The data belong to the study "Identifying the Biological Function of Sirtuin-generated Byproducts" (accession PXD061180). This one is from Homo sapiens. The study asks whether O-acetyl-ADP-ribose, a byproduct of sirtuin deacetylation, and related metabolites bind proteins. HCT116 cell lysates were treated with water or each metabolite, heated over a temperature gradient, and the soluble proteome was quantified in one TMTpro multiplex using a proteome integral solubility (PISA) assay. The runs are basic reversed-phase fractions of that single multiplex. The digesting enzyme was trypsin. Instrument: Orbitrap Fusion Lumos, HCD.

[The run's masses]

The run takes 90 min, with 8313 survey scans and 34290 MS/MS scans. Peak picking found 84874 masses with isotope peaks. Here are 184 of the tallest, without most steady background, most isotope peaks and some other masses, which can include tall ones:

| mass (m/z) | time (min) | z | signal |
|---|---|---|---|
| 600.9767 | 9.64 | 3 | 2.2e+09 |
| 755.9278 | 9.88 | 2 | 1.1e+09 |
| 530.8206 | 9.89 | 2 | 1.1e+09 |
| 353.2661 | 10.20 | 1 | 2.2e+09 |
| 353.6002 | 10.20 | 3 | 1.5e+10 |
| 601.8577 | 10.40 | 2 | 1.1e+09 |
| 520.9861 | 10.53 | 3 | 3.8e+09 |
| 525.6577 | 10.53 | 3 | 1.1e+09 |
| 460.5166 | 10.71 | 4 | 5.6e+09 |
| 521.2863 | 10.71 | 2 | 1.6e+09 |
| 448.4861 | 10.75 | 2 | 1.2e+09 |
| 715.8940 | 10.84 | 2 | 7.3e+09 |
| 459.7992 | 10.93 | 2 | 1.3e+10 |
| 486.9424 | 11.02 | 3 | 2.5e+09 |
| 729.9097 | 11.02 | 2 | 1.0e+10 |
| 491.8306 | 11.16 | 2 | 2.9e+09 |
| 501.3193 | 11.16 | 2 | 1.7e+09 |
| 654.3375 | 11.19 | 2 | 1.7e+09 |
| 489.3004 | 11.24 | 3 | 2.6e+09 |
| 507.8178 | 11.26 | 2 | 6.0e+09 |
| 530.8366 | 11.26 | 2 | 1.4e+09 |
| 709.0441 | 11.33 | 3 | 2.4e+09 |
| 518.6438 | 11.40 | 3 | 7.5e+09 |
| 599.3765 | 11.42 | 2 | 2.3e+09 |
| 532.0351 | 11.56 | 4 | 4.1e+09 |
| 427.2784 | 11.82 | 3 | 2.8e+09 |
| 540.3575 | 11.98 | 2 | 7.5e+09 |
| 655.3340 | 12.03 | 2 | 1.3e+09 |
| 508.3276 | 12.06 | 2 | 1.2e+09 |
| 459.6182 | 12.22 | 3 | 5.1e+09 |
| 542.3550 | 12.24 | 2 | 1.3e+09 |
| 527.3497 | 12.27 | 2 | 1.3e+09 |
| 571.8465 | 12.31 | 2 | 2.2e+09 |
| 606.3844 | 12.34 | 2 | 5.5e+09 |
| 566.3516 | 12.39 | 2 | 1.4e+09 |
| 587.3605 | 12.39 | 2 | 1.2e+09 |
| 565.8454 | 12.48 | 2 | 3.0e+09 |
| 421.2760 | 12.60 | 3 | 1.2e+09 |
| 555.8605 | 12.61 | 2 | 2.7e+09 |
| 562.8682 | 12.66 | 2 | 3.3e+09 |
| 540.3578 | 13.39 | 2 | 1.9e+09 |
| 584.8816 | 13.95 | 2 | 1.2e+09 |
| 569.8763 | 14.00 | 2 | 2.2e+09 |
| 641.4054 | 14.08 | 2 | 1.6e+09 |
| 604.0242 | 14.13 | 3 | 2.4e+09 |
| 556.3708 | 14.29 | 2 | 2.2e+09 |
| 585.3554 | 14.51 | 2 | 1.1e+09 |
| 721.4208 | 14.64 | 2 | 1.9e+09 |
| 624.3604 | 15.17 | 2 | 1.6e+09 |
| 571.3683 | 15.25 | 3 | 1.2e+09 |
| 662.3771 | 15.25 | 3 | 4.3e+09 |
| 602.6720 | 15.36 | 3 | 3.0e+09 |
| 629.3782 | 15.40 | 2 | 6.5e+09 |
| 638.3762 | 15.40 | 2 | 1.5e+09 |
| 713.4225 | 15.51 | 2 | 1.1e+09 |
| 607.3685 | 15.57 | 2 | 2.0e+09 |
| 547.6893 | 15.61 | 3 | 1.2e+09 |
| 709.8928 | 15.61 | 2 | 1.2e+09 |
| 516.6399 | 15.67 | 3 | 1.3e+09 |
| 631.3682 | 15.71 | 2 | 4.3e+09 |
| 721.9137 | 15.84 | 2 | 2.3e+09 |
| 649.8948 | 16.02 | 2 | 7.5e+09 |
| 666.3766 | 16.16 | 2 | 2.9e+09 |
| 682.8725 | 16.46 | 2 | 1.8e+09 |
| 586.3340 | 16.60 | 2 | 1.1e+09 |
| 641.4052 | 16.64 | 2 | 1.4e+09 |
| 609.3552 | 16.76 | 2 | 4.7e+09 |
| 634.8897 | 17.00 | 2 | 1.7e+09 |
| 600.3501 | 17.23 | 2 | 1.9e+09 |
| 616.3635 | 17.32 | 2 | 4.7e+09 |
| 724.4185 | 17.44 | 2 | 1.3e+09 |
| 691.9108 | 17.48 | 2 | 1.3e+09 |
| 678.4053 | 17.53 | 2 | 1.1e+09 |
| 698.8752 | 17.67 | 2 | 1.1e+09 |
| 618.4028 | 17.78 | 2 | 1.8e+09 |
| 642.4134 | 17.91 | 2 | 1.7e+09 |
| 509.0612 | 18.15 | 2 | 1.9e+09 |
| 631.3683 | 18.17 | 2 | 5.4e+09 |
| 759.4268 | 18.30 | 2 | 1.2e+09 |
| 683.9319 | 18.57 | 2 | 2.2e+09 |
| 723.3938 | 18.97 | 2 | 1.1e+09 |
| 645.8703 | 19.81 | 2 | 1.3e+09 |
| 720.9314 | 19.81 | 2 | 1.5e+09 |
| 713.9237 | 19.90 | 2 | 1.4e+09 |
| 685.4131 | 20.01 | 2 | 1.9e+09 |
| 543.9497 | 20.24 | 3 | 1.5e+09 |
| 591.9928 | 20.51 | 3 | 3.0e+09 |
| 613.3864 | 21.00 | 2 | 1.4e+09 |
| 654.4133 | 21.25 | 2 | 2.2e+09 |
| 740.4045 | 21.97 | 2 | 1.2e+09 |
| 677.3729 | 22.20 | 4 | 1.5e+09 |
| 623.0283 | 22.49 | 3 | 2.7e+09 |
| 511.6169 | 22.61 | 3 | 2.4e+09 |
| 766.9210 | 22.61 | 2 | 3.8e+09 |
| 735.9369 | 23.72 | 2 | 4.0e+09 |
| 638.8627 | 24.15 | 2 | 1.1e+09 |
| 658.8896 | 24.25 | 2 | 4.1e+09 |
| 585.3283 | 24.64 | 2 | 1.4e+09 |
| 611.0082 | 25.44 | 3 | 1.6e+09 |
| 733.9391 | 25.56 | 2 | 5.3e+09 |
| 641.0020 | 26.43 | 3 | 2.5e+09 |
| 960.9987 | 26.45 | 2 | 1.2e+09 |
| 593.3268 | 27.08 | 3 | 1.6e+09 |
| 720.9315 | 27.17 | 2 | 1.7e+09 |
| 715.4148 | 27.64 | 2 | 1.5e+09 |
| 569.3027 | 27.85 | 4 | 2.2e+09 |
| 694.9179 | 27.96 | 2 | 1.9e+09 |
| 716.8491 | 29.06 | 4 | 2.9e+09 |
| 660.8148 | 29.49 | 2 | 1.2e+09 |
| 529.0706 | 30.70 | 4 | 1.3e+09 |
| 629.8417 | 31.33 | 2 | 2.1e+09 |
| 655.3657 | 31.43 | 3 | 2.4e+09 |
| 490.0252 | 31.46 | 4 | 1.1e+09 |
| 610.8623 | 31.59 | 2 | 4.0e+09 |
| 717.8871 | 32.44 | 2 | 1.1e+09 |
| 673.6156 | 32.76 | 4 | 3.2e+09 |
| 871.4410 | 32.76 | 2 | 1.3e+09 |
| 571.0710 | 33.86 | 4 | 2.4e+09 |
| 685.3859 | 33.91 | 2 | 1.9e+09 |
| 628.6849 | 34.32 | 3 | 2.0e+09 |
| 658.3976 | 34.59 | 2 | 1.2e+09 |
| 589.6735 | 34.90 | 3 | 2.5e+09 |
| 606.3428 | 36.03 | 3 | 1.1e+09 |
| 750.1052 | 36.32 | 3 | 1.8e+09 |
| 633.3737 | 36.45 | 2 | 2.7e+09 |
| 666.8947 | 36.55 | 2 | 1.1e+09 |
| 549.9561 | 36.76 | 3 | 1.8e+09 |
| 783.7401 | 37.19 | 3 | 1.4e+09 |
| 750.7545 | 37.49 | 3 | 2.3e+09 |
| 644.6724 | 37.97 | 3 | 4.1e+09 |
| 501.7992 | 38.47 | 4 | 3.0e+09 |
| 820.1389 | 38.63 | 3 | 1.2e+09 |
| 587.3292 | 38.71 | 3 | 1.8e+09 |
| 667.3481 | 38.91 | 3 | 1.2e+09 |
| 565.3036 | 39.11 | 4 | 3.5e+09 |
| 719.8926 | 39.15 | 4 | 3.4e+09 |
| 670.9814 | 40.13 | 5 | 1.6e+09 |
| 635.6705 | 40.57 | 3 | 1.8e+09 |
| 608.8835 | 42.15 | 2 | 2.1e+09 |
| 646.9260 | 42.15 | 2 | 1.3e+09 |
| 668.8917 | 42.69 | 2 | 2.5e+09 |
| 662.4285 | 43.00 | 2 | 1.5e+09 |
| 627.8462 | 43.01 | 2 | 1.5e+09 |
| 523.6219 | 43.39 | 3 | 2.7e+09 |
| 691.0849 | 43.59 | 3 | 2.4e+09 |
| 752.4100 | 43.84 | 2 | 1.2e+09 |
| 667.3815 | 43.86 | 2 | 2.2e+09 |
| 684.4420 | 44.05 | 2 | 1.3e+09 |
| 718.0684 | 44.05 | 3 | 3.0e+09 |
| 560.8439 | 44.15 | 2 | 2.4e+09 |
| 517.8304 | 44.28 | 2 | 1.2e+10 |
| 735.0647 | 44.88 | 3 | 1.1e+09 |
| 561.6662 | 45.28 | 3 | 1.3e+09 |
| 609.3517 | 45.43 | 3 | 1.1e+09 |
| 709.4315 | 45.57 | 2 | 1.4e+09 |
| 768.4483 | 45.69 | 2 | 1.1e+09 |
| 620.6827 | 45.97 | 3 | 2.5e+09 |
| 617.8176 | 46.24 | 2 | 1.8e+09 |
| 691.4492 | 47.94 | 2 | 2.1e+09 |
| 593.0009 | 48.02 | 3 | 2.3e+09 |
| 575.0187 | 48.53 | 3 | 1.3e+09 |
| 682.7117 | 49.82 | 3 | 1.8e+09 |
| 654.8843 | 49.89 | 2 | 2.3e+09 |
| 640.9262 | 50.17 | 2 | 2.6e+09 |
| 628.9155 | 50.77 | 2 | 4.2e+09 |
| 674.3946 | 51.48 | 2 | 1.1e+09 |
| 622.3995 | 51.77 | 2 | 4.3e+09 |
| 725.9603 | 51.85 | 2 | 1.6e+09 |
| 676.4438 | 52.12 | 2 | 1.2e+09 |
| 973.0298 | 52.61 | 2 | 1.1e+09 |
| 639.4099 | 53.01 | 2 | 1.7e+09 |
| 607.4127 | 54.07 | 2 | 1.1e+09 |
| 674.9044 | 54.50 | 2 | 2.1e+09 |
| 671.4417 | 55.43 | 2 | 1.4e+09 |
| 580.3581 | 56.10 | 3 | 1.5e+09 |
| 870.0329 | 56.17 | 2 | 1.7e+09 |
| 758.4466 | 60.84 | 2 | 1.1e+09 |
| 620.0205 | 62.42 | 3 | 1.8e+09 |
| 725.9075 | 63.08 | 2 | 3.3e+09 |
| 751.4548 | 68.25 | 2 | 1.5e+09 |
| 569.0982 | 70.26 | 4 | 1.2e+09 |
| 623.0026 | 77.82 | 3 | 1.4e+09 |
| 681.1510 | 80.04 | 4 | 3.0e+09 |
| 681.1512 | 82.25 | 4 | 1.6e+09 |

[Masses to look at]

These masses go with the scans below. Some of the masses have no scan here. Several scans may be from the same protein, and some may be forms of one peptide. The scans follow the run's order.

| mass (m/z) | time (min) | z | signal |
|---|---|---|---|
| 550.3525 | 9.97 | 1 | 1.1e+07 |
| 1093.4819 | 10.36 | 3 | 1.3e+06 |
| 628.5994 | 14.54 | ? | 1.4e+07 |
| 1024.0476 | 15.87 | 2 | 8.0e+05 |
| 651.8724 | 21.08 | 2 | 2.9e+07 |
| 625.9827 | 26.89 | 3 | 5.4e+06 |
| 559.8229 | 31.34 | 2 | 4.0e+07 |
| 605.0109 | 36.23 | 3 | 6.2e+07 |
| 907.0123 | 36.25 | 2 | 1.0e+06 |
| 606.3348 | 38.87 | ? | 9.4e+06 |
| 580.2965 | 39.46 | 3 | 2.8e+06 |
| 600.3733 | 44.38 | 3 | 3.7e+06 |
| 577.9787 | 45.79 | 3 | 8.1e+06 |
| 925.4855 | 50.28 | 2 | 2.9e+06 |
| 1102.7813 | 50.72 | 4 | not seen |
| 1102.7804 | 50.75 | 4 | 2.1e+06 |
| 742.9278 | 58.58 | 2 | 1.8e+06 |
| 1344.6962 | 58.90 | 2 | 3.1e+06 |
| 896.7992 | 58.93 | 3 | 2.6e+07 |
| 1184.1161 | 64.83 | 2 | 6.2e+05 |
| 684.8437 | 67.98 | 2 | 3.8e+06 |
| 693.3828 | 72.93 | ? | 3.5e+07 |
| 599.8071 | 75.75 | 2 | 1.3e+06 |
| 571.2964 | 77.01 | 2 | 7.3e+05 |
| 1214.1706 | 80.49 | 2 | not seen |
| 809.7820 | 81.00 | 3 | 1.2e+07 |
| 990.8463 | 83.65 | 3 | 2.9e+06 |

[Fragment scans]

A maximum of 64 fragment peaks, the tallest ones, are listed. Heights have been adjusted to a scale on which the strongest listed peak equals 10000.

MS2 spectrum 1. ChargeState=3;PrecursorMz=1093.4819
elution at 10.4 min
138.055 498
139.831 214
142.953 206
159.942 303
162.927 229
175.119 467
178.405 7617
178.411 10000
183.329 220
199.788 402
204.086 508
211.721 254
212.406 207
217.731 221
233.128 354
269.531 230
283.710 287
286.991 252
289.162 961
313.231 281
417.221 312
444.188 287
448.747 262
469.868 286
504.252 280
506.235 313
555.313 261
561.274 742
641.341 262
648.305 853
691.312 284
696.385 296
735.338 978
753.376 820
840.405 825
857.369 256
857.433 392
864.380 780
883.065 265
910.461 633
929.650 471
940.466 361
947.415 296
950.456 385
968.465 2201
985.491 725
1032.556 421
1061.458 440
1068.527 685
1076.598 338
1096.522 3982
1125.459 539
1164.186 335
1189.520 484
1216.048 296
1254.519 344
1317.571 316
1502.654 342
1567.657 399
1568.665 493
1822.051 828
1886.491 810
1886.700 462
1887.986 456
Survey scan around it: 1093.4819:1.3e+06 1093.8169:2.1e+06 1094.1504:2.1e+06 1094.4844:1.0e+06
What each peak is: none
First choice: not identified

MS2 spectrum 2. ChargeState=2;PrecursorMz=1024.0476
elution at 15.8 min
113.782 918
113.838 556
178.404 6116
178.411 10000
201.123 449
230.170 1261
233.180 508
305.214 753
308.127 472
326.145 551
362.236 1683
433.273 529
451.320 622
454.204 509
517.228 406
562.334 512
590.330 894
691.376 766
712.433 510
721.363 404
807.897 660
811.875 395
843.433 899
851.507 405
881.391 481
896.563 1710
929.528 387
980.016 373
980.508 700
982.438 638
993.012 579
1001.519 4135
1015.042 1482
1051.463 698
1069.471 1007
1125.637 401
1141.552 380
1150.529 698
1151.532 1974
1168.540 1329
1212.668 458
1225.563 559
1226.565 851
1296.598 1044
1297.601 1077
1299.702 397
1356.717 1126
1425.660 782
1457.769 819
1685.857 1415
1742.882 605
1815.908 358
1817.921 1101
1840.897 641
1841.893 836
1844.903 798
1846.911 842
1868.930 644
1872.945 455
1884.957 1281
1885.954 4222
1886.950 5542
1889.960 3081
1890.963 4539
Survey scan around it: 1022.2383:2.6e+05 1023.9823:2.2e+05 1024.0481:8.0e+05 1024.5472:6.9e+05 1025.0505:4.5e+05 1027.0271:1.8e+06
What each peak is:
305.214  tag ion
362.236  b1
451.320  y1
562.334  a3
590.330  b3
691.376  b4
712.433  y4
843.433  y14^2+
896.563  y5
1015.042  p-H2O^2+
1125.637  y8
1151.532  b10
1212.668  y9
1299.702  y10
1356.717  y11
1457.769  y12
1685.857  y14
First choice: [TMTpro]-GPMTGSSGGDR[Dimethyl]GGFK[TMTpro]
Match probability: 90%
Other candidates: none close

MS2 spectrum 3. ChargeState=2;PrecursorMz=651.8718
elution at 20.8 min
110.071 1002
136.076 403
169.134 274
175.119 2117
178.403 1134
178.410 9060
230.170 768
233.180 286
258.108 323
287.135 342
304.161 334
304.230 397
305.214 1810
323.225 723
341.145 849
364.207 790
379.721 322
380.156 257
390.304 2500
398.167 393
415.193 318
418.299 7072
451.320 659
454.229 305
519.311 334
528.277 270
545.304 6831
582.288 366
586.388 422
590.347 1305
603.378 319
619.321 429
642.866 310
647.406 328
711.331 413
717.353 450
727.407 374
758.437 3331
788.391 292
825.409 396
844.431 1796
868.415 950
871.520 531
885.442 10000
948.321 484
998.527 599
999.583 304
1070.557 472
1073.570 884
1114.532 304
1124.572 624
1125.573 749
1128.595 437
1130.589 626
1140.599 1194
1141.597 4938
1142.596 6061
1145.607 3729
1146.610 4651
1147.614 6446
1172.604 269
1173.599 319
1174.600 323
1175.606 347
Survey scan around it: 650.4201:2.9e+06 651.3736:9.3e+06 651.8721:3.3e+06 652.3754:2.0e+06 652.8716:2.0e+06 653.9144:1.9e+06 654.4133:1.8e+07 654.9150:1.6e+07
What each peak is:
175.119  y1
287.135  y2-NH3
304.161  y2
305.214  tag ion
341.145  internal PAGD
390.304  a1
415.193  y3-NH3
418.299  b1
454.229  internal PAGDL
528.277  y4-NH3
545.304  y4
582.288  internal PAGDLQ
586.388  b3
642.866  p-H2O^2+
717.353  y6
758.437  b5
788.391  y7
868.415  y8-NH3
871.520  b6
885.442  y8
999.583  b7
First choice: [TMTpro]-LPAGDLQER
Match probability: 99%
Other candidates: none close

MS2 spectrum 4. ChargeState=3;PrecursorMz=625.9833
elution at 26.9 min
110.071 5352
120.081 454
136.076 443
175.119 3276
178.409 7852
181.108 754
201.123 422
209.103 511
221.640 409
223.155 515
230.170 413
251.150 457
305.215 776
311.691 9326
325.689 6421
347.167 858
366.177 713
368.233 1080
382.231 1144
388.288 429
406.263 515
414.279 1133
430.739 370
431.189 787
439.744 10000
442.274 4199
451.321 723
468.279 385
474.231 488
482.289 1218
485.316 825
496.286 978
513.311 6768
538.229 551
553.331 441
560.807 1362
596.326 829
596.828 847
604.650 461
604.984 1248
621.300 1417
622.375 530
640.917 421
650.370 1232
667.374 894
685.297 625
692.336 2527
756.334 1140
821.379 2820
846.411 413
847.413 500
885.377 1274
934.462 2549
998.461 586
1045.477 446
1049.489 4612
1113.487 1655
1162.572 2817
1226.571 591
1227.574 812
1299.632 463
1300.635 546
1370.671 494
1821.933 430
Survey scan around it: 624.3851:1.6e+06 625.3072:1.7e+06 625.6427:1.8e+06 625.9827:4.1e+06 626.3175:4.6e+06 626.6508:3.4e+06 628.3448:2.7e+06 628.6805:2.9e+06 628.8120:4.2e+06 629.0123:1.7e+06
What each peak is:
110.071  immonium H
120.081  immonium F
175.119  y1
181.108  internal AH-CO
209.103  internal AH
221.640  b1^2+
223.155  internal HL-CO
251.150  internal HL
305.215  tag ion
325.689  b3^2+
366.177  internal HLD
382.231  b4^2+
414.279  a1
430.739  b5-H2O^2+
439.744  b5^2+
442.274  b1
474.231  y4-CH4SO
485.316  a2
496.286  b6^2+
513.311  b2
538.229  y4
560.807  b7^2+
596.326  b8^2+
596.828  b8^2+ M+1
604.650  p-CH4SO^3+
621.300  y5-CH4SO
622.375  a3
650.370  b3
685.297  y5
692.336  y6-CH4SO
756.334  y6
821.379  y7-CH4SO
885.377  y7
934.462  y8-CH4SO
998.461  y8
1049.489  y9-CH4SO
1113.487  y9
1162.572  y10-CH4SO
1226.571  y10
1227.574  y10 M+1
1299.632  y11-CH4SO
1300.635  y11-CH4SO M+1
1370.671  y12-CH4SO
First choice: [TMTpro]-HAHLDIEAFTM[Oxidation]DR
Match probability: 99%
Other candidates: none close

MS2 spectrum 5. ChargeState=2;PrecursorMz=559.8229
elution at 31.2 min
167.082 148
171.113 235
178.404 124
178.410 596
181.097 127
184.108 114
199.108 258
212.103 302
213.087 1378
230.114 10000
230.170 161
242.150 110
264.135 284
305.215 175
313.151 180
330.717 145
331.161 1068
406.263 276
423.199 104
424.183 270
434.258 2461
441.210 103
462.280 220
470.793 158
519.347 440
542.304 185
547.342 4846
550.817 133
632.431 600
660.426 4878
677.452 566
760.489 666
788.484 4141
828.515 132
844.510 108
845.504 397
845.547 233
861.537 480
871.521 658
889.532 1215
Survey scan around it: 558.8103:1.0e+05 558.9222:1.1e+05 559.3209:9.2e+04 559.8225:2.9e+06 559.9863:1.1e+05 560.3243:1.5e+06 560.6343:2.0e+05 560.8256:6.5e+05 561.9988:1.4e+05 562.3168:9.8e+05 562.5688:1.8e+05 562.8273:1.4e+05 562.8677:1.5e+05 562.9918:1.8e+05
What each peak is:
171.113  internal TP-CO
181.097  internal TP-H2O
199.108  internal TP
212.103  y2-H2O
213.087  y2-NH3
230.114  y2
242.150  internal LQ
305.215  tag ion
313.151  y3-H2O
331.161  y3
406.263  a1
434.258  b1
441.210  y4-H2O
519.347  a2
547.342  b2
550.817  p-H2O^2+
632.431  a3
660.426  b3
760.489  a4
788.484  b4
861.537  a5
871.521  b5-H2O
889.532  b5
First choice: [TMTpro]-ELLQTPN
Match probability: 95%
Other candidates: none close

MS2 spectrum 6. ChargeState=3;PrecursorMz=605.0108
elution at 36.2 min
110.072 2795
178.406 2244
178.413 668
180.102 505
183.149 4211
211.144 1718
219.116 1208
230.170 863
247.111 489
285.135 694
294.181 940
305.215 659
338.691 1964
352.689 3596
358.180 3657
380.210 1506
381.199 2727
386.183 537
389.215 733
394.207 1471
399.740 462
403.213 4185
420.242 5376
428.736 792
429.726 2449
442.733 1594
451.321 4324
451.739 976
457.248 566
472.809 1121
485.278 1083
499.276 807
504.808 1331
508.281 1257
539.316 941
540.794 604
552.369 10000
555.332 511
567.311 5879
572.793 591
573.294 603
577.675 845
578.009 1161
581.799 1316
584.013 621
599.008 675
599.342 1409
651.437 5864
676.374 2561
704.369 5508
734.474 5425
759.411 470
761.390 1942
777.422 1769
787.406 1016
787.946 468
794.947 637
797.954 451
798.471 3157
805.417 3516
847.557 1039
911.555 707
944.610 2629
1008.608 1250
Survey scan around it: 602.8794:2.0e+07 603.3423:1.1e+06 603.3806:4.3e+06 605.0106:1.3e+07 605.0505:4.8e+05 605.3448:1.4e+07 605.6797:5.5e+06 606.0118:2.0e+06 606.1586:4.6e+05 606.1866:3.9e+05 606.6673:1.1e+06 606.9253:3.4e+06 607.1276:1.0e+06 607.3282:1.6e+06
What each peak is:
110.072  immonium H
183.149  internal PI-CO
211.144  internal PI
219.116  internal M[Oxidation]V-CO
247.111  internal M[Oxidation]V
285.135  internal FH
305.215  tag ion
352.689  b3^2+
358.180  internal PIM[Oxidation]
386.183  internal FHT
394.207  b4-H2O^2+
399.740  y4^2+
403.213  b4^2+
420.242  b1
442.733  b5-H2O^2+
451.321  y1
451.739  b5^2+
457.248  internal PIM[Oxidation]V
472.809  y6-CH4SO^2+
499.276  b6-H2O^2+
504.808  y6^2+
508.281  b6^2+
539.316  a2
552.369  y2
555.332  y7^2+
567.311  b2
572.793  b7-H2O^2+
573.294  b7-H2O^2+ M+1
581.799  b7^2+
599.008  p-H2O^3+
599.342  p-NH3^3+
651.437  y3
676.374  a3
704.369  b3
734.474  y4-CH4SO
777.422  a4
787.406  b4-H2O
798.471  y4
805.417  b4
847.557  y5-CH4SO
911.555  y5
944.610  y6-CH4SO
1008.608  y6
First choice: [TMTpro]-DFHTPIM[Oxidation]VTK[TMTpro]
Match probability: 99%
Other candidates: none close

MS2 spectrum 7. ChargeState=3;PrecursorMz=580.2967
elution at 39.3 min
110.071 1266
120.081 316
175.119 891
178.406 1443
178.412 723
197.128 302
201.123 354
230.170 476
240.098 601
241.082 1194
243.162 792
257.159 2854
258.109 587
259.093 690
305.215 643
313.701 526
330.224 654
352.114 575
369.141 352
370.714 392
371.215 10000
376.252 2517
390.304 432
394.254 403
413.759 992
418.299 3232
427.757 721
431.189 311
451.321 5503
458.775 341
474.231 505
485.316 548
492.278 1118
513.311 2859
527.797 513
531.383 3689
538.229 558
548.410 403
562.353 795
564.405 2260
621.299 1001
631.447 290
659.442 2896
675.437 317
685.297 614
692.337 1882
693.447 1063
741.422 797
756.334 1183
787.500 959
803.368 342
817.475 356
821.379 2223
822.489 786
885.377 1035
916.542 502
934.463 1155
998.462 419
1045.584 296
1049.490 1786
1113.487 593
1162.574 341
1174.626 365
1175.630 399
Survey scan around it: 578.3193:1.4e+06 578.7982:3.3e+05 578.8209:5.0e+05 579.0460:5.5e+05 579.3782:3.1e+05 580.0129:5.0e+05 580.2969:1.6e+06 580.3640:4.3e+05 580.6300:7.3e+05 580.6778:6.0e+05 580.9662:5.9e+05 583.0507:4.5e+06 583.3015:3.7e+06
Relative to scan 4, the neutral mass is about 137.06 Da lighter. The peaks in common include scan 4's y1, y4, y5, y6, y7, y8 and y9. Shifted by that mass, divided by the ion's charge: scan 4's b2 to 376.252 (b1 here), b3 to 513.311 (b2 here), b3^2+ to 257.159 (b2^2+ here), b4^2+ to 313.701 (b3^2+ here), b5^2+ to 371.215 (b4^2+ here).
What each peak is:
110.071  immonium H
120.081  immonium F
175.119  y1
257.159  b2^2+
305.215  tag ion
313.701  b3^2+
371.215  b4^2+
376.252  b1
427.757  b5^2+
474.231  y4-CH4SO
485.316  a2
492.278  b6^2+
513.311  b2
527.797  b7^2+
538.229  y4
621.299  y5-CH4SO
685.297  y5
692.337  y6-CH4SO
741.422  b4
756.334  y6
821.379  y7-CH4SO
885.377  y7
934.463  y8-CH4SO
998.462  y8
1049.490  y9-CH4SO
1113.487  y9
1162.574  y10-CH4SO
First choice: [TMTpro]-AHLDIEAFTM[Oxidation]DR
Match probability: 99%
Other candidates: none close

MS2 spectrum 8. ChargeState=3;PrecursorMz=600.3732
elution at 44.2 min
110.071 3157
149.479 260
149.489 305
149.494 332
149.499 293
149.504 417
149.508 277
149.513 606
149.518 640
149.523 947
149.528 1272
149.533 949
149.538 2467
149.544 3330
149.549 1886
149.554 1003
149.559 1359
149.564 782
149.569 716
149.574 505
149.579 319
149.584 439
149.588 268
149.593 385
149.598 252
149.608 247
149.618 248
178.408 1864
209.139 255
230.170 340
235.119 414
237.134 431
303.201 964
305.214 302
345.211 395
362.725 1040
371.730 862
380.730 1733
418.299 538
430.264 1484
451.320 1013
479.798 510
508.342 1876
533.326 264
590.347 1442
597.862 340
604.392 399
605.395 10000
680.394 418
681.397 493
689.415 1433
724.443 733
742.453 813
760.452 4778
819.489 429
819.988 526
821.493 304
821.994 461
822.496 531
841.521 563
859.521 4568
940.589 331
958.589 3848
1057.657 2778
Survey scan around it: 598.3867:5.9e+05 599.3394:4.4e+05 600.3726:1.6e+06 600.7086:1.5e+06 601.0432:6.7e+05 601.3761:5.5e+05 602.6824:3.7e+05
What each peak is:
110.071  immonium H
209.139  internal VH-CO
235.119  internal HP
237.134  internal VH
303.201  y3^2+
305.214  tag ion
371.730  y4^2+
418.299  b1
451.320  y1
508.342  y2
590.347  b3
597.862  b9^2+
605.395  y3
689.415  b4
724.443  y4-H2O
742.453  y4
760.452  b5
841.521  y5
859.521  b6
940.589  y6
958.589  b7
1057.657  b8
First choice: [TMTpro]-LGDVAVVVHPGK[TMTpro]
Match probability: 99%
Other candidates: none close

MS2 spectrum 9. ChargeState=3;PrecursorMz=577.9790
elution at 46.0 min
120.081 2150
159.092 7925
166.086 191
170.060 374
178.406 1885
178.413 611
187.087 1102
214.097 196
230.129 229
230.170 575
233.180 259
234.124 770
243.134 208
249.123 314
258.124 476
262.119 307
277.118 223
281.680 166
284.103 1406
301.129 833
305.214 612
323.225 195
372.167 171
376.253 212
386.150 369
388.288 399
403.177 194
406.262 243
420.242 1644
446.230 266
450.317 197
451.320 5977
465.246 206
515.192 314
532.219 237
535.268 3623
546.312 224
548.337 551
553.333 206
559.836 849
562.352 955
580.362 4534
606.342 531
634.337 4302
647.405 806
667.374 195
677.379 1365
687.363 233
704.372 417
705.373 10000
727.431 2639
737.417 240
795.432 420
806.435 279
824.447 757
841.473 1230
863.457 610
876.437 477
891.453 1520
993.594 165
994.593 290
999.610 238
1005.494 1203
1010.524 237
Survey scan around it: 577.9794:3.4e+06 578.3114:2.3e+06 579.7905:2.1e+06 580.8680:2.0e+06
What each peak is:
120.081  immonium F
159.092  immonium W
230.129  internal AW-CO
234.124  internal NF-CO
249.123  internal FE-CO
258.124  internal AW
262.119  internal NF
277.118  internal FE
281.680  y2-H2O^2+
301.129  internal WN
305.214  tag ion
372.167  internal AWN
420.242  b1
451.320  y1
535.268  b2
562.352  y2-H2O
580.362  y2
606.342  a3
634.337  b3
677.379  a4
687.363  b4-H2O
705.373  b4
727.431  y3
824.447  y4-NH3
841.473  y4
863.457  a5
891.453  b5
1005.494  b6
1010.524  y5-NH3
First choice: [TMTpro]-N[Deamidated]DVAWNFEK[TMTpro]
Match probability: 99%
Other candidates: none close

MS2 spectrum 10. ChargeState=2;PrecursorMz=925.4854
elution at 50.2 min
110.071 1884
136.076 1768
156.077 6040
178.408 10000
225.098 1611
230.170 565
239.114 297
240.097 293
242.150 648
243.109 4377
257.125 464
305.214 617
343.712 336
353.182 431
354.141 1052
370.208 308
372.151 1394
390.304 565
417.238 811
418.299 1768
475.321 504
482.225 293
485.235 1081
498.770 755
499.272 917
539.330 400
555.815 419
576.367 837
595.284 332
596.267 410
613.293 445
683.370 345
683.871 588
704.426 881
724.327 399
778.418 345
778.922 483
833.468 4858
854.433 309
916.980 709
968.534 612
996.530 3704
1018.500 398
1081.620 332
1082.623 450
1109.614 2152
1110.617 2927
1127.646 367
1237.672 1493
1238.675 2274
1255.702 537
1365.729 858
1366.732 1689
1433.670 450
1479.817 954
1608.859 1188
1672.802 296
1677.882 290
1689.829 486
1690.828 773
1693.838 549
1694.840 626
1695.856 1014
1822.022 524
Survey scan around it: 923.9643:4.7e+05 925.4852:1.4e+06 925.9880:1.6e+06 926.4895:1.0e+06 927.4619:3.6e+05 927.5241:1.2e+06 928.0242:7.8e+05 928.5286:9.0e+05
What each peak is:
110.071  immonium H
136.076  immonium Y
156.077  y1
225.098  y2-H2O
242.150  internal LQ
243.109  y2
257.125  internal QQ
305.214  tag ion
354.141  y3-H2O
370.208  internal LQQ
372.151  y3
390.304  a1
418.299  b1
475.321  b2
485.235  y4
576.367  b3
595.284  y5-H2O
596.267  y5-NH3
613.293  y5
704.426  b4
724.327  y6-NH3
833.468  b5
854.433  y7
968.534  a6
996.530  b6
1081.620  a7
1109.614  b7
1110.617  b7 M+1
1237.672  b8
1238.675  b8 M+1
1365.729  b9
First choice: [TMTpro]-LGTQEYLQQLESH
Match probability: 99%
Other candidates: none close

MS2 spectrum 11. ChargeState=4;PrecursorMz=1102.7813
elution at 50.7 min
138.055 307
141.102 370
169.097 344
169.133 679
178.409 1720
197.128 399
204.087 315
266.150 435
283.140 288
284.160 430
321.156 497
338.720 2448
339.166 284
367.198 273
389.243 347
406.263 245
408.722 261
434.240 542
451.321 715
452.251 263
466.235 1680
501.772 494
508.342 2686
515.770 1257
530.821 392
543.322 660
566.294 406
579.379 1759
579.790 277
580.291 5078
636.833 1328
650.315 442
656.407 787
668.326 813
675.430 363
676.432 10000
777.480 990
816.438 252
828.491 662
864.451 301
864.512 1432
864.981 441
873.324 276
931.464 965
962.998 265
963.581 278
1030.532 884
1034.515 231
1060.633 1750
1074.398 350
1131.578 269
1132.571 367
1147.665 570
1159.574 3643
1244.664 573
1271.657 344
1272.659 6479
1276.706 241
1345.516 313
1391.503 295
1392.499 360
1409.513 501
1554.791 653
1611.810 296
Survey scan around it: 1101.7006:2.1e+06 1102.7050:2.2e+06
What each peak is:
141.102  internal PA-CO
169.097  internal PA
169.133  internal PV-CO
197.128  internal PV
266.150  internal SPV-H2O
283.140  internal PGQ
284.160  internal SPV
338.720  y4^2+
339.166  internal PGPS
389.243  y5^2+
406.263  b1
408.722  b4^2+
451.321  y1
452.251  internal PGPSL
466.235  b5^2+
508.342  y2
515.770  b6^2+
530.821  y8^2+
543.322  b2
579.379  y3
580.291  b7^2+
636.833  b8^2+
656.407  b3
676.432  y4
777.480  y5
816.438  b4
864.512  y6
931.464  b5
963.581  y7
1030.532  b6
1060.633  y8
1131.578  a7
1132.571  y20^2+
1147.665  y9
1159.574  b7
1244.664  a8
1272.659  b8
1276.706  y10
1554.791  b11
1611.810  b12
First choice: [TMTpro]-THLC[Carbamidomethyl]DVEIPGQGPM[Oxidation]C[Carbamidomethyl]ESNSTM[Oxidation]PGPSLESPVSTPAGK[TMTpro]
Match probability: 98%
Other candidates: none close

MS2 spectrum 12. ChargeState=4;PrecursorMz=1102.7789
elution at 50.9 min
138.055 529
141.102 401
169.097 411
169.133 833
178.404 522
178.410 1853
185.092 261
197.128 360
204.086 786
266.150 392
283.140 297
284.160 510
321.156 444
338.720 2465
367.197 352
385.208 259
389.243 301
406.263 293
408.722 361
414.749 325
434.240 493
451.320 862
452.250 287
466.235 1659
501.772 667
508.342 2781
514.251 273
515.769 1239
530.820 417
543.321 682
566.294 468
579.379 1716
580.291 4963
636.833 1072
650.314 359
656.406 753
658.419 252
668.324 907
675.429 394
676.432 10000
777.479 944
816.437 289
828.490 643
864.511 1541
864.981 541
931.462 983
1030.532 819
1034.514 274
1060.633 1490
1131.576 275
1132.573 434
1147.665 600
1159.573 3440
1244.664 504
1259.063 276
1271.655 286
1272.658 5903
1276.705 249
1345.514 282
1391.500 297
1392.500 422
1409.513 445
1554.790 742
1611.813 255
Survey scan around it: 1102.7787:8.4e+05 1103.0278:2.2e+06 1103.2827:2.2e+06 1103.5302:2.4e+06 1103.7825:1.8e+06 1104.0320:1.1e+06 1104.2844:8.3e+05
The same precursor as scan 11 and at about the same time. Recurring here: that scan's y5, y5^2+, y6, y8, y8^2+, y9, y10 and y20^2+.
What each peak is:
141.102  internal PA-CO
169.097  internal PA
169.133  internal PV-CO
185.092  internal PS
197.128  internal PV
266.150  internal SPV-H2O
283.140  internal PGQ
284.160  internal SPV
338.720  y4^2+
385.208  internal PVST
389.243  y5^2+
406.263  b1
408.722  b4^2+
451.320  y1
452.250  internal PGPSL
466.235  b5^2+
508.342  y2
514.251  internal PSLES
515.769  b6^2+
530.820  y8^2+
543.321  b2
579.379  y3
580.291  b7^2+
636.833  b8^2+
656.406  b3
658.419  y4-H2O
676.432  y4
777.479  y5
816.437  b4
864.511  y6
931.462  b5
1030.532  b6
1060.633  y8
1131.576  a7
1132.573  y20^2+
1147.665  y9
1159.573  b7
1244.664  a8
1259.063  b20-NH3^2+
1272.658  b8
1276.705  y10
1554.790  b11
1611.813  b12
First choice: [TMTpro]-THLC[Carbamidomethyl]DVEIPGQGPM[Oxidation]C[Carbamidomethyl]ESNSTM[Oxidation]PGPSLESPVSTPAGK[TMTpro]
Match probability: 98%
Other candidates: none close

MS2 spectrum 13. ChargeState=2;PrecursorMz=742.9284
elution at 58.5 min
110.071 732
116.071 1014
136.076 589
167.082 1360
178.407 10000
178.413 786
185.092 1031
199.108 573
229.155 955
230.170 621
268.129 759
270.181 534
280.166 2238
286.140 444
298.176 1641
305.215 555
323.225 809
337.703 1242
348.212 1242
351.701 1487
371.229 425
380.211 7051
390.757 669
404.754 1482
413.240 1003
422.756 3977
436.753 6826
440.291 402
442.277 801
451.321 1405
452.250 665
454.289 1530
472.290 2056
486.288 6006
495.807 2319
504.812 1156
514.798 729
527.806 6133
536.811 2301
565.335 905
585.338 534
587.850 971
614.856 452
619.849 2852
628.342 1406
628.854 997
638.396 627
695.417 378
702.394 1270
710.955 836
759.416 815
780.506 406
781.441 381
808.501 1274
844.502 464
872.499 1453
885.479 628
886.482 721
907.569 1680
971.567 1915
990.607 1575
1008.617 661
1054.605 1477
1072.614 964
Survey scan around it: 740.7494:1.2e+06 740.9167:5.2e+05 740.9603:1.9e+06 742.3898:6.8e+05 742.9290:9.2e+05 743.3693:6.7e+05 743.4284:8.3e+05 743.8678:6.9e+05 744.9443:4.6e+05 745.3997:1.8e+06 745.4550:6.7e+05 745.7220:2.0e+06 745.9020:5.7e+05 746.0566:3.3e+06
What each peak is:
110.071  immonium H
116.071  y1
229.155  y2
268.129  internal TPS-H2O
270.181  internal GLV
286.140  internal TPS
298.176  y3-H2O
305.215  tag ion
371.229  internal GLVT
413.240  y4
436.753  b5^2+
452.250  b1
486.288  b6^2+
527.806  b7-H2O^2+
536.811  b7^2+
565.335  b2
585.338  b8^2+
619.849  b9-H2O^2+
628.854  b9^2+
638.396  b3-CH4SO
695.417  b4-CH4SO
702.394  b3
759.416  b4
808.501  b5-CH4SO
844.502  a5
872.499  b5
907.569  b6-CH4SO
971.567  b6
1008.617  b7-CH4SO
1054.605  b7-H2O
1072.614  b7
First choice: [TMTpro]-M[Oxidation]LHGLVTPSLP
Match probability: 99%
Other candidates: none close

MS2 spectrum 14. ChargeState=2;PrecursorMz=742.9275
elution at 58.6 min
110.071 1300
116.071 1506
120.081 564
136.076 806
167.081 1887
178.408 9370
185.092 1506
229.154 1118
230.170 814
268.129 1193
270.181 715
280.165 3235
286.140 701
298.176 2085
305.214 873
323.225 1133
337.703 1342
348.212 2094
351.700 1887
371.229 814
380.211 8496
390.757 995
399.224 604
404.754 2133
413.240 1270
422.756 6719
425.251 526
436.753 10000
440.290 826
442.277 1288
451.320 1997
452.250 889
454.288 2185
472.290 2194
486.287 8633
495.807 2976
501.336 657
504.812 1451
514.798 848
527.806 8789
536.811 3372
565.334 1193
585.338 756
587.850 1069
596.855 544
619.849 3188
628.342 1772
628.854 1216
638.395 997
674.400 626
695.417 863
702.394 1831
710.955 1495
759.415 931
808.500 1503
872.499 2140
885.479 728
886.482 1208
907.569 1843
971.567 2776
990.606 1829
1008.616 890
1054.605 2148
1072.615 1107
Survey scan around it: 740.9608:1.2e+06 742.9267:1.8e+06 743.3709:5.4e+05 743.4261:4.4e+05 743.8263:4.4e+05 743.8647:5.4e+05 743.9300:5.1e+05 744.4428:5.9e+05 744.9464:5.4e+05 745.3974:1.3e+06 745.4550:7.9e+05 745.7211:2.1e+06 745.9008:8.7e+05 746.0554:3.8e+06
Same precursor as scan 13 and at about the same time. Recurring here: scan 13's b6^2+, b7, b7^2+, b8^2+, b9^2+, y1, y2 and y4.
What each peak is:
110.071  immonium H
116.071  y1
167.081  internal PS-H2O
185.092  internal PS
229.154  y2
268.129  internal TPS-H2O
270.181  internal GLV
286.140  internal TPS
298.176  y3-H2O
305.214  tag ion
371.229  internal GLVT
399.224  internal TPSL
413.240  y4
436.753  b5^2+
452.250  b1
486.287  b6^2+
501.336  b2-CH4SO
527.806  b7-H2O^2+
536.811  b7^2+
565.334  b2
585.338  b8^2+
619.849  b9-H2O^2+
628.854  b9^2+
638.395  b3-CH4SO
674.400  a3
695.417  b4-CH4SO
702.394  b3
759.415  b4
808.500  b5-CH4SO
872.499  b5
907.569  b6-CH4SO
971.567  b6
1008.616  b7-CH4SO
1054.605  b7-H2O
1072.615  b7
First choice: [TMTpro]-M[Oxidation]LHGLVTPSLP
Match probability: 99%
Other candidates: none close

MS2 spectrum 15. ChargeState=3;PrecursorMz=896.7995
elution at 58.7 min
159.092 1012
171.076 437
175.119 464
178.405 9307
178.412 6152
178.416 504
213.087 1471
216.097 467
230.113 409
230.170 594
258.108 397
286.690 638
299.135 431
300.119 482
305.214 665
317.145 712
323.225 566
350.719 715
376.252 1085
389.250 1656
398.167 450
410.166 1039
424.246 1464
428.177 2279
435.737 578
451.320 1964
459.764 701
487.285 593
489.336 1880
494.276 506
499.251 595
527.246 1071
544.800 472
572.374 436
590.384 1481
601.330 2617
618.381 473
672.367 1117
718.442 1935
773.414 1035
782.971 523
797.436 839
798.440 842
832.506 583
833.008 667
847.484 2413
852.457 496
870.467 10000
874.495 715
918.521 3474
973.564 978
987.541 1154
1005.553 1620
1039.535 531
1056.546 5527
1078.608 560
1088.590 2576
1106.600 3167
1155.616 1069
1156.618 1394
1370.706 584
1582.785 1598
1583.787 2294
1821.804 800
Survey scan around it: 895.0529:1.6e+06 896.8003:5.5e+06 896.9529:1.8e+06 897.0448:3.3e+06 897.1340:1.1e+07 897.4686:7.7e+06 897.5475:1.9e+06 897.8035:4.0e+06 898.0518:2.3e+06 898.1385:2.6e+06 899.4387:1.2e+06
What each peak is:
159.092  immonium W
175.119  y1
213.087  internal PD
216.097  internal SQ
230.113  internal TQ
258.108  internal QE
300.119  internal PDS
305.214  tag ion
376.252  b1
389.250  y3
428.177  internal PDSQ
435.737  y8^2+
489.336  b2
527.246  internal PDSQV
572.374  b3-H2O
590.384  b3
601.330  y5
672.367  y6
718.442  b4
773.414  y7
847.484  b5
852.457  y8-H2O
870.467  y8
918.521  b6
987.541  b7-H2O
1005.553  b7
1056.546  y9
1078.608  a8
1088.590  b8-H2O
1106.600  b8
1155.616  y10
1156.618  y10 M+1
1370.706  y12
1582.785  y14
1583.787  y14 M+1
First choice: [TMTpro]-ALTQEASTPDSQVWPTAPDITR
Match probability: 99%
Other candidates: none close

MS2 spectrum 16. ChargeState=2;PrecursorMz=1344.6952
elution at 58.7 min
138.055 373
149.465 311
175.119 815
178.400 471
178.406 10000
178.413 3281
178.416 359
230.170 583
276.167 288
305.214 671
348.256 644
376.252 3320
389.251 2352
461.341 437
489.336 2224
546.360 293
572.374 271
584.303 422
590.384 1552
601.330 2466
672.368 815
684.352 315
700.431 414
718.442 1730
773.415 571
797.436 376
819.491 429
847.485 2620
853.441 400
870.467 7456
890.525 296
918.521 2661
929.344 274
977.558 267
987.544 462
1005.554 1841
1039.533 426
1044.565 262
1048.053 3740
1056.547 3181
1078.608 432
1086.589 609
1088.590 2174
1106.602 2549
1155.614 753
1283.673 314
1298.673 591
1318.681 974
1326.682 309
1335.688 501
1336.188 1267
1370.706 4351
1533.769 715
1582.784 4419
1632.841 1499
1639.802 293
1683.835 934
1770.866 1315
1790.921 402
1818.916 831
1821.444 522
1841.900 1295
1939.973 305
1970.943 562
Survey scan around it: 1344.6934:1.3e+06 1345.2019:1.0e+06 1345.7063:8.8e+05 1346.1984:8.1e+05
The same neutral mass as scan 15, at another charge and at about the same time. Recurring here: scan 15's y5, y6, y7, y8, y9, y10, y12 and y14.
What each peak is:
175.119  y1
276.167  y2
305.214  tag ion
348.256  a1
376.252  b1
389.251  y3
461.341  a2
489.336  b2
572.374  b3-H2O
584.303  y5-NH3
590.384  b3
601.330  y5
672.368  y6
700.431  b4-H2O
718.442  b4
773.415  y7
819.491  a5
847.485  b5
853.441  y8-NH3
870.467  y8
890.525  a6
918.521  b6
977.558  a7
987.544  b7-H2O
1005.554  b7
1056.547  y9
1078.608  a8
1088.590  b8-H2O
1106.602  b8
1155.614  y10
1283.673  y11
1318.681  b10
1335.688  p-H2O^2+
1336.188  p-NH3^2+
1370.706  y12
1533.769  b12
1582.784  y14
1632.841  b13
1683.835  y15
1770.866  y16
1790.921  a14
1818.916  b14
1841.900  y17
1970.943  y18
First choice: [TMTpro]-ALTQEASTPDSQVWPTAPDITR
Match probability: 99%
Other candidates: none close

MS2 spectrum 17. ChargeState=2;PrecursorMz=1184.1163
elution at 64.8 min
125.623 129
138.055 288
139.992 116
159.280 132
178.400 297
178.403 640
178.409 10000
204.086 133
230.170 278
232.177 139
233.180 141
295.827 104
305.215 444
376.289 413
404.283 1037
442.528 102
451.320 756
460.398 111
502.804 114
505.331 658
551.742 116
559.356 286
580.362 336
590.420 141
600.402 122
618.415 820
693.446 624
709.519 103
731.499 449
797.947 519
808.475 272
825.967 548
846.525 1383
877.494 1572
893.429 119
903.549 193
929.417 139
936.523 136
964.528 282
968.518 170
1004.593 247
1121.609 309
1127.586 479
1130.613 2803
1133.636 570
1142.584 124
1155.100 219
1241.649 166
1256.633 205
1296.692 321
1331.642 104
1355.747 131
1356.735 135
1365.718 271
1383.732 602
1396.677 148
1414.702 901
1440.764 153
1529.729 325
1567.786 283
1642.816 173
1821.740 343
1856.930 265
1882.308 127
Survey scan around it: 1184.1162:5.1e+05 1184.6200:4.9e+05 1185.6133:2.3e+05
What each peak is: none
First choice: not identified

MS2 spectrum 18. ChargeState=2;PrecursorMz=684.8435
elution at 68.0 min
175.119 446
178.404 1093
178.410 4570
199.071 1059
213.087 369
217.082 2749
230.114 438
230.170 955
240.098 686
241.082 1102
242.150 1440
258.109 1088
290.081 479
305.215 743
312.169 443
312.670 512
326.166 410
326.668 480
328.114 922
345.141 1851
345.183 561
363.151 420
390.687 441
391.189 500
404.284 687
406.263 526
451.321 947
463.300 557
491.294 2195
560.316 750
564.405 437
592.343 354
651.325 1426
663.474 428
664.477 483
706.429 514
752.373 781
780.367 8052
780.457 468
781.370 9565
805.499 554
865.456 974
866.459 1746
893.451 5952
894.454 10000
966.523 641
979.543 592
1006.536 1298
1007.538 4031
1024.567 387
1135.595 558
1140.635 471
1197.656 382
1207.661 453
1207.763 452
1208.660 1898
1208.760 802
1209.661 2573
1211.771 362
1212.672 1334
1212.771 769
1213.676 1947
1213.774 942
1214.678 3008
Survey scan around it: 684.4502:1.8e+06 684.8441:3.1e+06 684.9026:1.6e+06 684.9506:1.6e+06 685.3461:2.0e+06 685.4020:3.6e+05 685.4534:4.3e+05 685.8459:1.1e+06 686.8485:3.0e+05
What each peak is:
217.082  y2-H2O
305.215  tag ion
345.141  y3-H2O
363.151  y3
463.300  a1
491.294  b1
651.325  b2
752.373  a3
780.367  b3
865.456  a4
893.451  b4
1006.536  b5
First choice: [TMTpro]-WC[Carbamidomethyl]ELLQES
Match probability: 95%
Other candidates: none close

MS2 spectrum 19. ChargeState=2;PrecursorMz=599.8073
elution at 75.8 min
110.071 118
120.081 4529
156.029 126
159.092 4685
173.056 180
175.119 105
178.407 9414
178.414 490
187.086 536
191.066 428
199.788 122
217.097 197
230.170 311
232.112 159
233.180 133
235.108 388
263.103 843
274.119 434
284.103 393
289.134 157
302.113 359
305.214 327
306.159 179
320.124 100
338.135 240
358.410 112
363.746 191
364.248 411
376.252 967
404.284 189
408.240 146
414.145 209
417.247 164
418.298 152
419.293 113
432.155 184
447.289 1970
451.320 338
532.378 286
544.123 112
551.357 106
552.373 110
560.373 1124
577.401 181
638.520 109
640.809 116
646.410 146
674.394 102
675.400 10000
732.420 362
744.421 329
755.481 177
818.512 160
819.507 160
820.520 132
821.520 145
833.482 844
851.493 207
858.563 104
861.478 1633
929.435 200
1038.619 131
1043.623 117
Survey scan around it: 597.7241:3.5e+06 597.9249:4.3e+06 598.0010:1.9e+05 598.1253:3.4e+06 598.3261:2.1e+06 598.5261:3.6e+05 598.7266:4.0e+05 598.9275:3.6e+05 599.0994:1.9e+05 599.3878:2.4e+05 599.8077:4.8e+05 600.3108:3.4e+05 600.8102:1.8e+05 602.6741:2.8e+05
What each peak is:
120.081  immonium F
159.092  immonium W
173.056  y2-H2O
191.066  y2
235.108  internal FD-CO
263.103  internal FD
274.119  internal DW-CO
302.113  internal DW
305.214  tag ion
320.124  y3-H2O
338.135  y3
376.252  b1
419.293  a2
447.289  b2
532.378  a3
560.373  b3
675.400  b4
833.482  a5
861.478  b5
First choice: [TMTpro]-AAIDWFDG
Match probability: 98%
Other candidates: none close

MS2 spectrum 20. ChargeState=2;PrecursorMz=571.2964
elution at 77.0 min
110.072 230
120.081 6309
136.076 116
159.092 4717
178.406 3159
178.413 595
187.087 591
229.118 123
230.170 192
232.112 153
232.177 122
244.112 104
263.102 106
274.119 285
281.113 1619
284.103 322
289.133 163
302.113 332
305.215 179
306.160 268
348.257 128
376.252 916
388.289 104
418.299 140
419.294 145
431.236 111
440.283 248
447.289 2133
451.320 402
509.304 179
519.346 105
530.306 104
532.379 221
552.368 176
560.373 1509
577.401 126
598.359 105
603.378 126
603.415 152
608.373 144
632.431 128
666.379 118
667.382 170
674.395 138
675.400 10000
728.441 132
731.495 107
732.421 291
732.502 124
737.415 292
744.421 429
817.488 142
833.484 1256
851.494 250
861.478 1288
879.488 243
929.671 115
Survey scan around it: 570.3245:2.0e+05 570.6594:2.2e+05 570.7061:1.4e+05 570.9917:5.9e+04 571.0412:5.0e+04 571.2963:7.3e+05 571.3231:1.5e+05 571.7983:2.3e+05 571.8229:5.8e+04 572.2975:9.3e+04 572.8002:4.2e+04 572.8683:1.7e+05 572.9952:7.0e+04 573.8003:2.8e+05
Against scan 19, the neutral mass is about 57.02 Da lighter. The peaks in common include that scan's b1, b2, b3, b4 and b5. Shifted by that mass: scan 19's y3 to 281.113 (y2 here).
What each peak is:
120.081  immonium F
159.092  immonium W
229.118  internal ID
263.102  y2-H2O
274.119  internal DW-CO
281.113  y2
302.113  internal DW
305.215  tag ion
348.257  a1
376.252  b1
419.294  a2
447.289  b2
532.379  a3
560.373  b3
675.400  b4
833.484  a5
861.478  b5
First choice: [TMTpro]-AAIDWFD
Match probability: 85%
Other candidates: anything else - 15%

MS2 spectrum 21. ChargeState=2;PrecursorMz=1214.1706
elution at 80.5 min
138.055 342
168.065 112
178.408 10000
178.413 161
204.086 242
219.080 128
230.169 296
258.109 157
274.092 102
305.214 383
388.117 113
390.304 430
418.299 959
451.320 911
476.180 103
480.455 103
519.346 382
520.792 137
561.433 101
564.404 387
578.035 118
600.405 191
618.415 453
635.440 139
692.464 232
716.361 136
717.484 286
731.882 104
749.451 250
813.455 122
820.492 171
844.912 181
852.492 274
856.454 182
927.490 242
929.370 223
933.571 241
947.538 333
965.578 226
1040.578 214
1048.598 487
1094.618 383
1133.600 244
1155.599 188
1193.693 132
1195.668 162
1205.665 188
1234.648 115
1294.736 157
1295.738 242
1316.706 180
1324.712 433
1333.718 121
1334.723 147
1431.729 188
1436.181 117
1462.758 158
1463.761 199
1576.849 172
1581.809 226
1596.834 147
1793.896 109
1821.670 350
What each peak is:
305.214  tag ion
390.304  a1
418.299  b1
451.320  y1
519.346  b2
564.404  y2
600.405  b3-H2O
618.415  b3
635.440  y3
692.464  y4
717.484  b4
852.492  y5
947.538  b6
965.578  y6
1094.618  y7
1133.600  b8
1193.693  y8
1205.665  p-NH3^2+
1234.648  b9
1294.736  y9
1295.738  y9 M+1
1333.718  b10
1334.723  b10 M+1
1462.758  b11
1463.761  y11-NH3
First choice: [TMTpro]-ITVVDDADTVELC[Carbamidomethyl]GALK[TMTpro]
Match probability: 99%
Other candidates: none close

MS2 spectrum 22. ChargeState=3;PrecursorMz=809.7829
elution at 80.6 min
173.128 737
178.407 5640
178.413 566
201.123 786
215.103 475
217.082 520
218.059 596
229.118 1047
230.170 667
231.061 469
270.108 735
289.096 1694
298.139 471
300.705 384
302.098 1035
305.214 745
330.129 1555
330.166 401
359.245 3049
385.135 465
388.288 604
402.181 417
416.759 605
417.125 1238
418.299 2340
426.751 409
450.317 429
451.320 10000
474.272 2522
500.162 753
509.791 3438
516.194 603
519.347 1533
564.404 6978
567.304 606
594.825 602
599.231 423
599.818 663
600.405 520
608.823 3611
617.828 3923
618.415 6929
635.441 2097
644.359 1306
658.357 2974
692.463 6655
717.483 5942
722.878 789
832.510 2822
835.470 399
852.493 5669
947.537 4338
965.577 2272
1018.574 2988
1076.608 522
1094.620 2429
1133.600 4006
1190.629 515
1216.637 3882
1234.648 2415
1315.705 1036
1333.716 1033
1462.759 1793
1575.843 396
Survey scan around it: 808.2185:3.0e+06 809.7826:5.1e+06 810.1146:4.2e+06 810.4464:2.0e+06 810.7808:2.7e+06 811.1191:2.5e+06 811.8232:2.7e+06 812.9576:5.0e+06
The same neutral mass as scan 21, in a different charge state and at about the same time. Recurring here: scan 21's b11, y1, y2, y3, y4, y5, y6 and y7.
What each peak is:
173.128  internal TV-CO
201.123  internal TV
215.103  internal VD
217.082  internal DT
218.059  internal C[Carbamidomethyl]G
229.118  internal VE
231.061  internal DD
289.096  internal C[Carbamidomethyl]GA
302.098  internal DDA
305.214  tag ion
330.129  internal VDD
330.166  internal TVE
402.181  internal LC[Carbamidomethyl]GA
417.125  internal DDAD
418.299  b1
426.751  y5^2+
451.320  y1
519.347  b2
564.404  y2
600.405  b3-H2O
618.415  b3
635.441  y3
692.463  y4
717.483  b4
832.510  b5
835.470  y5-NH3
852.493  y5
947.537  b6
965.577  y6
1018.574  b7
1076.608  y7-H2O
1094.620  y7
1133.600  b8
1216.637  b9-H2O
1234.648  b9
1315.705  b10-H2O
1333.716  b10
1462.759  b11
1575.843  b12
First choice: [TMTpro]-ITVVDDADTVELC[Carbamidomethyl]GALK[TMTpro]
Match probability: 99%
Other candidates: none close

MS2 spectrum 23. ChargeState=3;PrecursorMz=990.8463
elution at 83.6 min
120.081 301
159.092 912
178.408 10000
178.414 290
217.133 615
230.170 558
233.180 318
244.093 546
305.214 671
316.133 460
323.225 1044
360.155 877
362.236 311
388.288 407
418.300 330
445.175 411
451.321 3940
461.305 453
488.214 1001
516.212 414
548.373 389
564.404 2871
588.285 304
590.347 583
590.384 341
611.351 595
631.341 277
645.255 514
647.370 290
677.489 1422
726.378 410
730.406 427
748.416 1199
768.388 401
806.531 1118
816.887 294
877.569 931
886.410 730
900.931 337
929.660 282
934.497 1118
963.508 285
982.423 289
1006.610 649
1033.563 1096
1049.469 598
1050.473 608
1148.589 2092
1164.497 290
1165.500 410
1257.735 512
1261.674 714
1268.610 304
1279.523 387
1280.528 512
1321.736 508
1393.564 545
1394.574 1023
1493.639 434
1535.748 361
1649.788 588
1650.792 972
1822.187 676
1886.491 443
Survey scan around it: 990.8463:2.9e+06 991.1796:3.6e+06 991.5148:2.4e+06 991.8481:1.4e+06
What each peak is:
159.092  immonium W
305.214  tag ion
316.133  internal PAM[Oxidation]
362.236  b1
445.175  internal PAM[Oxidation]E
451.321  y1
461.305  b2
488.214  internal VDIC[Carbamidomethyl]
516.212  internal PAM[Oxidation]EA
564.404  y2
590.347  b3
645.255  internal PAM[Oxidation]EAE
647.370  b4
677.489  y3
730.406  b5-H2O
748.416  b5
806.531  y4
877.569  y5
934.497  b6
1006.610  y6
1033.563  b7
1148.589  b8
1257.735  y9-CH4SO
1261.674  b9
1321.736  y9
1535.748  b11
1649.788  b12
1650.792  b12 M+1
First choice: [TMTpro]-GVEGTWVDIC[Carbamidomethyl]NNPAM[Oxidation]EAEILK[TMTpro]
Match probability: 99%
Other candidates: none close

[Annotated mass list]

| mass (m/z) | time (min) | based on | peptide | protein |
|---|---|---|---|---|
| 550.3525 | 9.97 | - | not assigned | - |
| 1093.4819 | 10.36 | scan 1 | not assigned | - |
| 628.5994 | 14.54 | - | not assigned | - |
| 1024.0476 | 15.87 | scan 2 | [TMTpro]-GPMTGSSGGDR[Dimethyl]GGFK[TMTpro] | TAF15 |
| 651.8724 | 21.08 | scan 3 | [TMTpro]-LPAGDLQER | STX10 |
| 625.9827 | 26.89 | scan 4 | [TMTpro]-HAHLDIEAFTM[Oxidation]DR | ASS1 |
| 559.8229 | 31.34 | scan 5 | [TMTpro]-ELLQTPN | GPD1L |
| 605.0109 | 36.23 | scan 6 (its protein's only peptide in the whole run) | [TMTpro]-DFHTPIM[Oxidation]VTK[TMTpro] | PDLIM2 (rests on one peptide) |
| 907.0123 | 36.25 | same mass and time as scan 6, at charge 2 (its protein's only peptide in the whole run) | [TMTpro]-DFHTPIM[Oxidation]VTK[TMTpro] | PDLIM2 (rests on one peptide) |
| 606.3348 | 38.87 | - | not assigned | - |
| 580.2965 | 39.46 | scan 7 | [TMTpro]-AHLDIEAFTM[Oxidation]DR | ASS1 |
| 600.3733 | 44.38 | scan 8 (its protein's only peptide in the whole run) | [TMTpro]-LGDVAVVVHPGK[TMTpro] | DPYSL5 (rests on one peptide) |
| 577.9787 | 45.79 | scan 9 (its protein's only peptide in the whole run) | [TMTpro]-N[Deamidated]DVAWNFEK[TMTpro] | GPX1 (rests on one peptide) |
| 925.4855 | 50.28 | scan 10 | [TMTpro]-LGTQEYLQQLESH | EDC4 |
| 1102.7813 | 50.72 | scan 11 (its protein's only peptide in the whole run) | [TMTpro]-THLC[Carbamidomethyl]DVEIPGQGPM[Oxidation]C[Carbamidomethyl]ESNSTM[Oxidation]PGPSLESPVSTPAGK[TMTpro] | NIT1 (rests on one peptide) |
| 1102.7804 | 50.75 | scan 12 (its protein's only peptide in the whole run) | [TMTpro]-THLC[Carbamidomethyl]DVEIPGQGPM[Oxidation]C[Carbamidomethyl]ESNSTM[Oxidation]PGPSLESPVSTPAGK[TMTpro] | NIT1 (rests on one peptide) |
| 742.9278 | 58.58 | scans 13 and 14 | [TMTpro]-M[Oxidation]LHGLVTPSLP | EDC4 |
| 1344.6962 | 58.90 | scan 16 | [TMTpro]-ALTQEASTPDSQVWPTAPDITR | EDC4 |
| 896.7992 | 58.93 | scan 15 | [TMTpro]-ALTQEASTPDSQVWPTAPDITR | EDC4 |
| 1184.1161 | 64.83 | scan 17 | not assigned | - |
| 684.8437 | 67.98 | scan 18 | [TMTpro]-WC[Carbamidomethyl]ELLQES | STX10 |
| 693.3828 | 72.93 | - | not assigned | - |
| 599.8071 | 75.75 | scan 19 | [TMTpro]-AAIDWFDG | TAF15 (or a close relative) |
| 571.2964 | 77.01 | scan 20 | [TMTpro]-AAIDWFD | TAF15 (or a close relative) |
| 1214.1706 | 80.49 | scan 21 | [TMTpro]-ITVVDDADTVELC[Carbamidomethyl]GALK[TMTpro] | GPD1L |
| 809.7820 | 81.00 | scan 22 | [TMTpro]-ITVVDDADTVELC[Carbamidomethyl]GALK[TMTpro] | GPD1L |
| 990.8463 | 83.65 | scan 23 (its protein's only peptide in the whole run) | [TMTpro]-GVEGTWVDIC[Carbamidomethyl]NNPAM[Oxidation]EAEILK[TMTpro] | ACSL4 (rests on one peptide) |

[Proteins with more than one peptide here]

- Scans 2, 19 and 20: 3 peptides of TATA-binding protein-associated factor 2N (TAF15, Q92804). These scans cover residues 196-210 and 298-305 of its 592 residues. 2 of the peptides could also come from a close relative.
- Scans 3 and 18: 2 peptides of Syntaxin-10 (STX10, O60499). These scans cover residues 28-35 and 80-88 of its 249 residues.
- Scans 4 and 7: 2 peptides of Argininosuccinate synthase (ASS1, P00966). These scans cover residues 292-304 of its 412 residues.
- Scans 5, 21 and 22: 2 peptides of Glycerol-3-phosphate dehydrogenase 1-like protein (GPD1L, Q8N335). These scans cover residues 181-187 and 190-206 of its 351 residues.
- Scans 10, 13, 14, 15 and 16: 3 peptides of Enhancer of mRNA-decapping protein 4 (EDC4, Q6P2E9). These scans cover residues 814-835, 1143-1155 and 1391-1401 of its 1401 residues.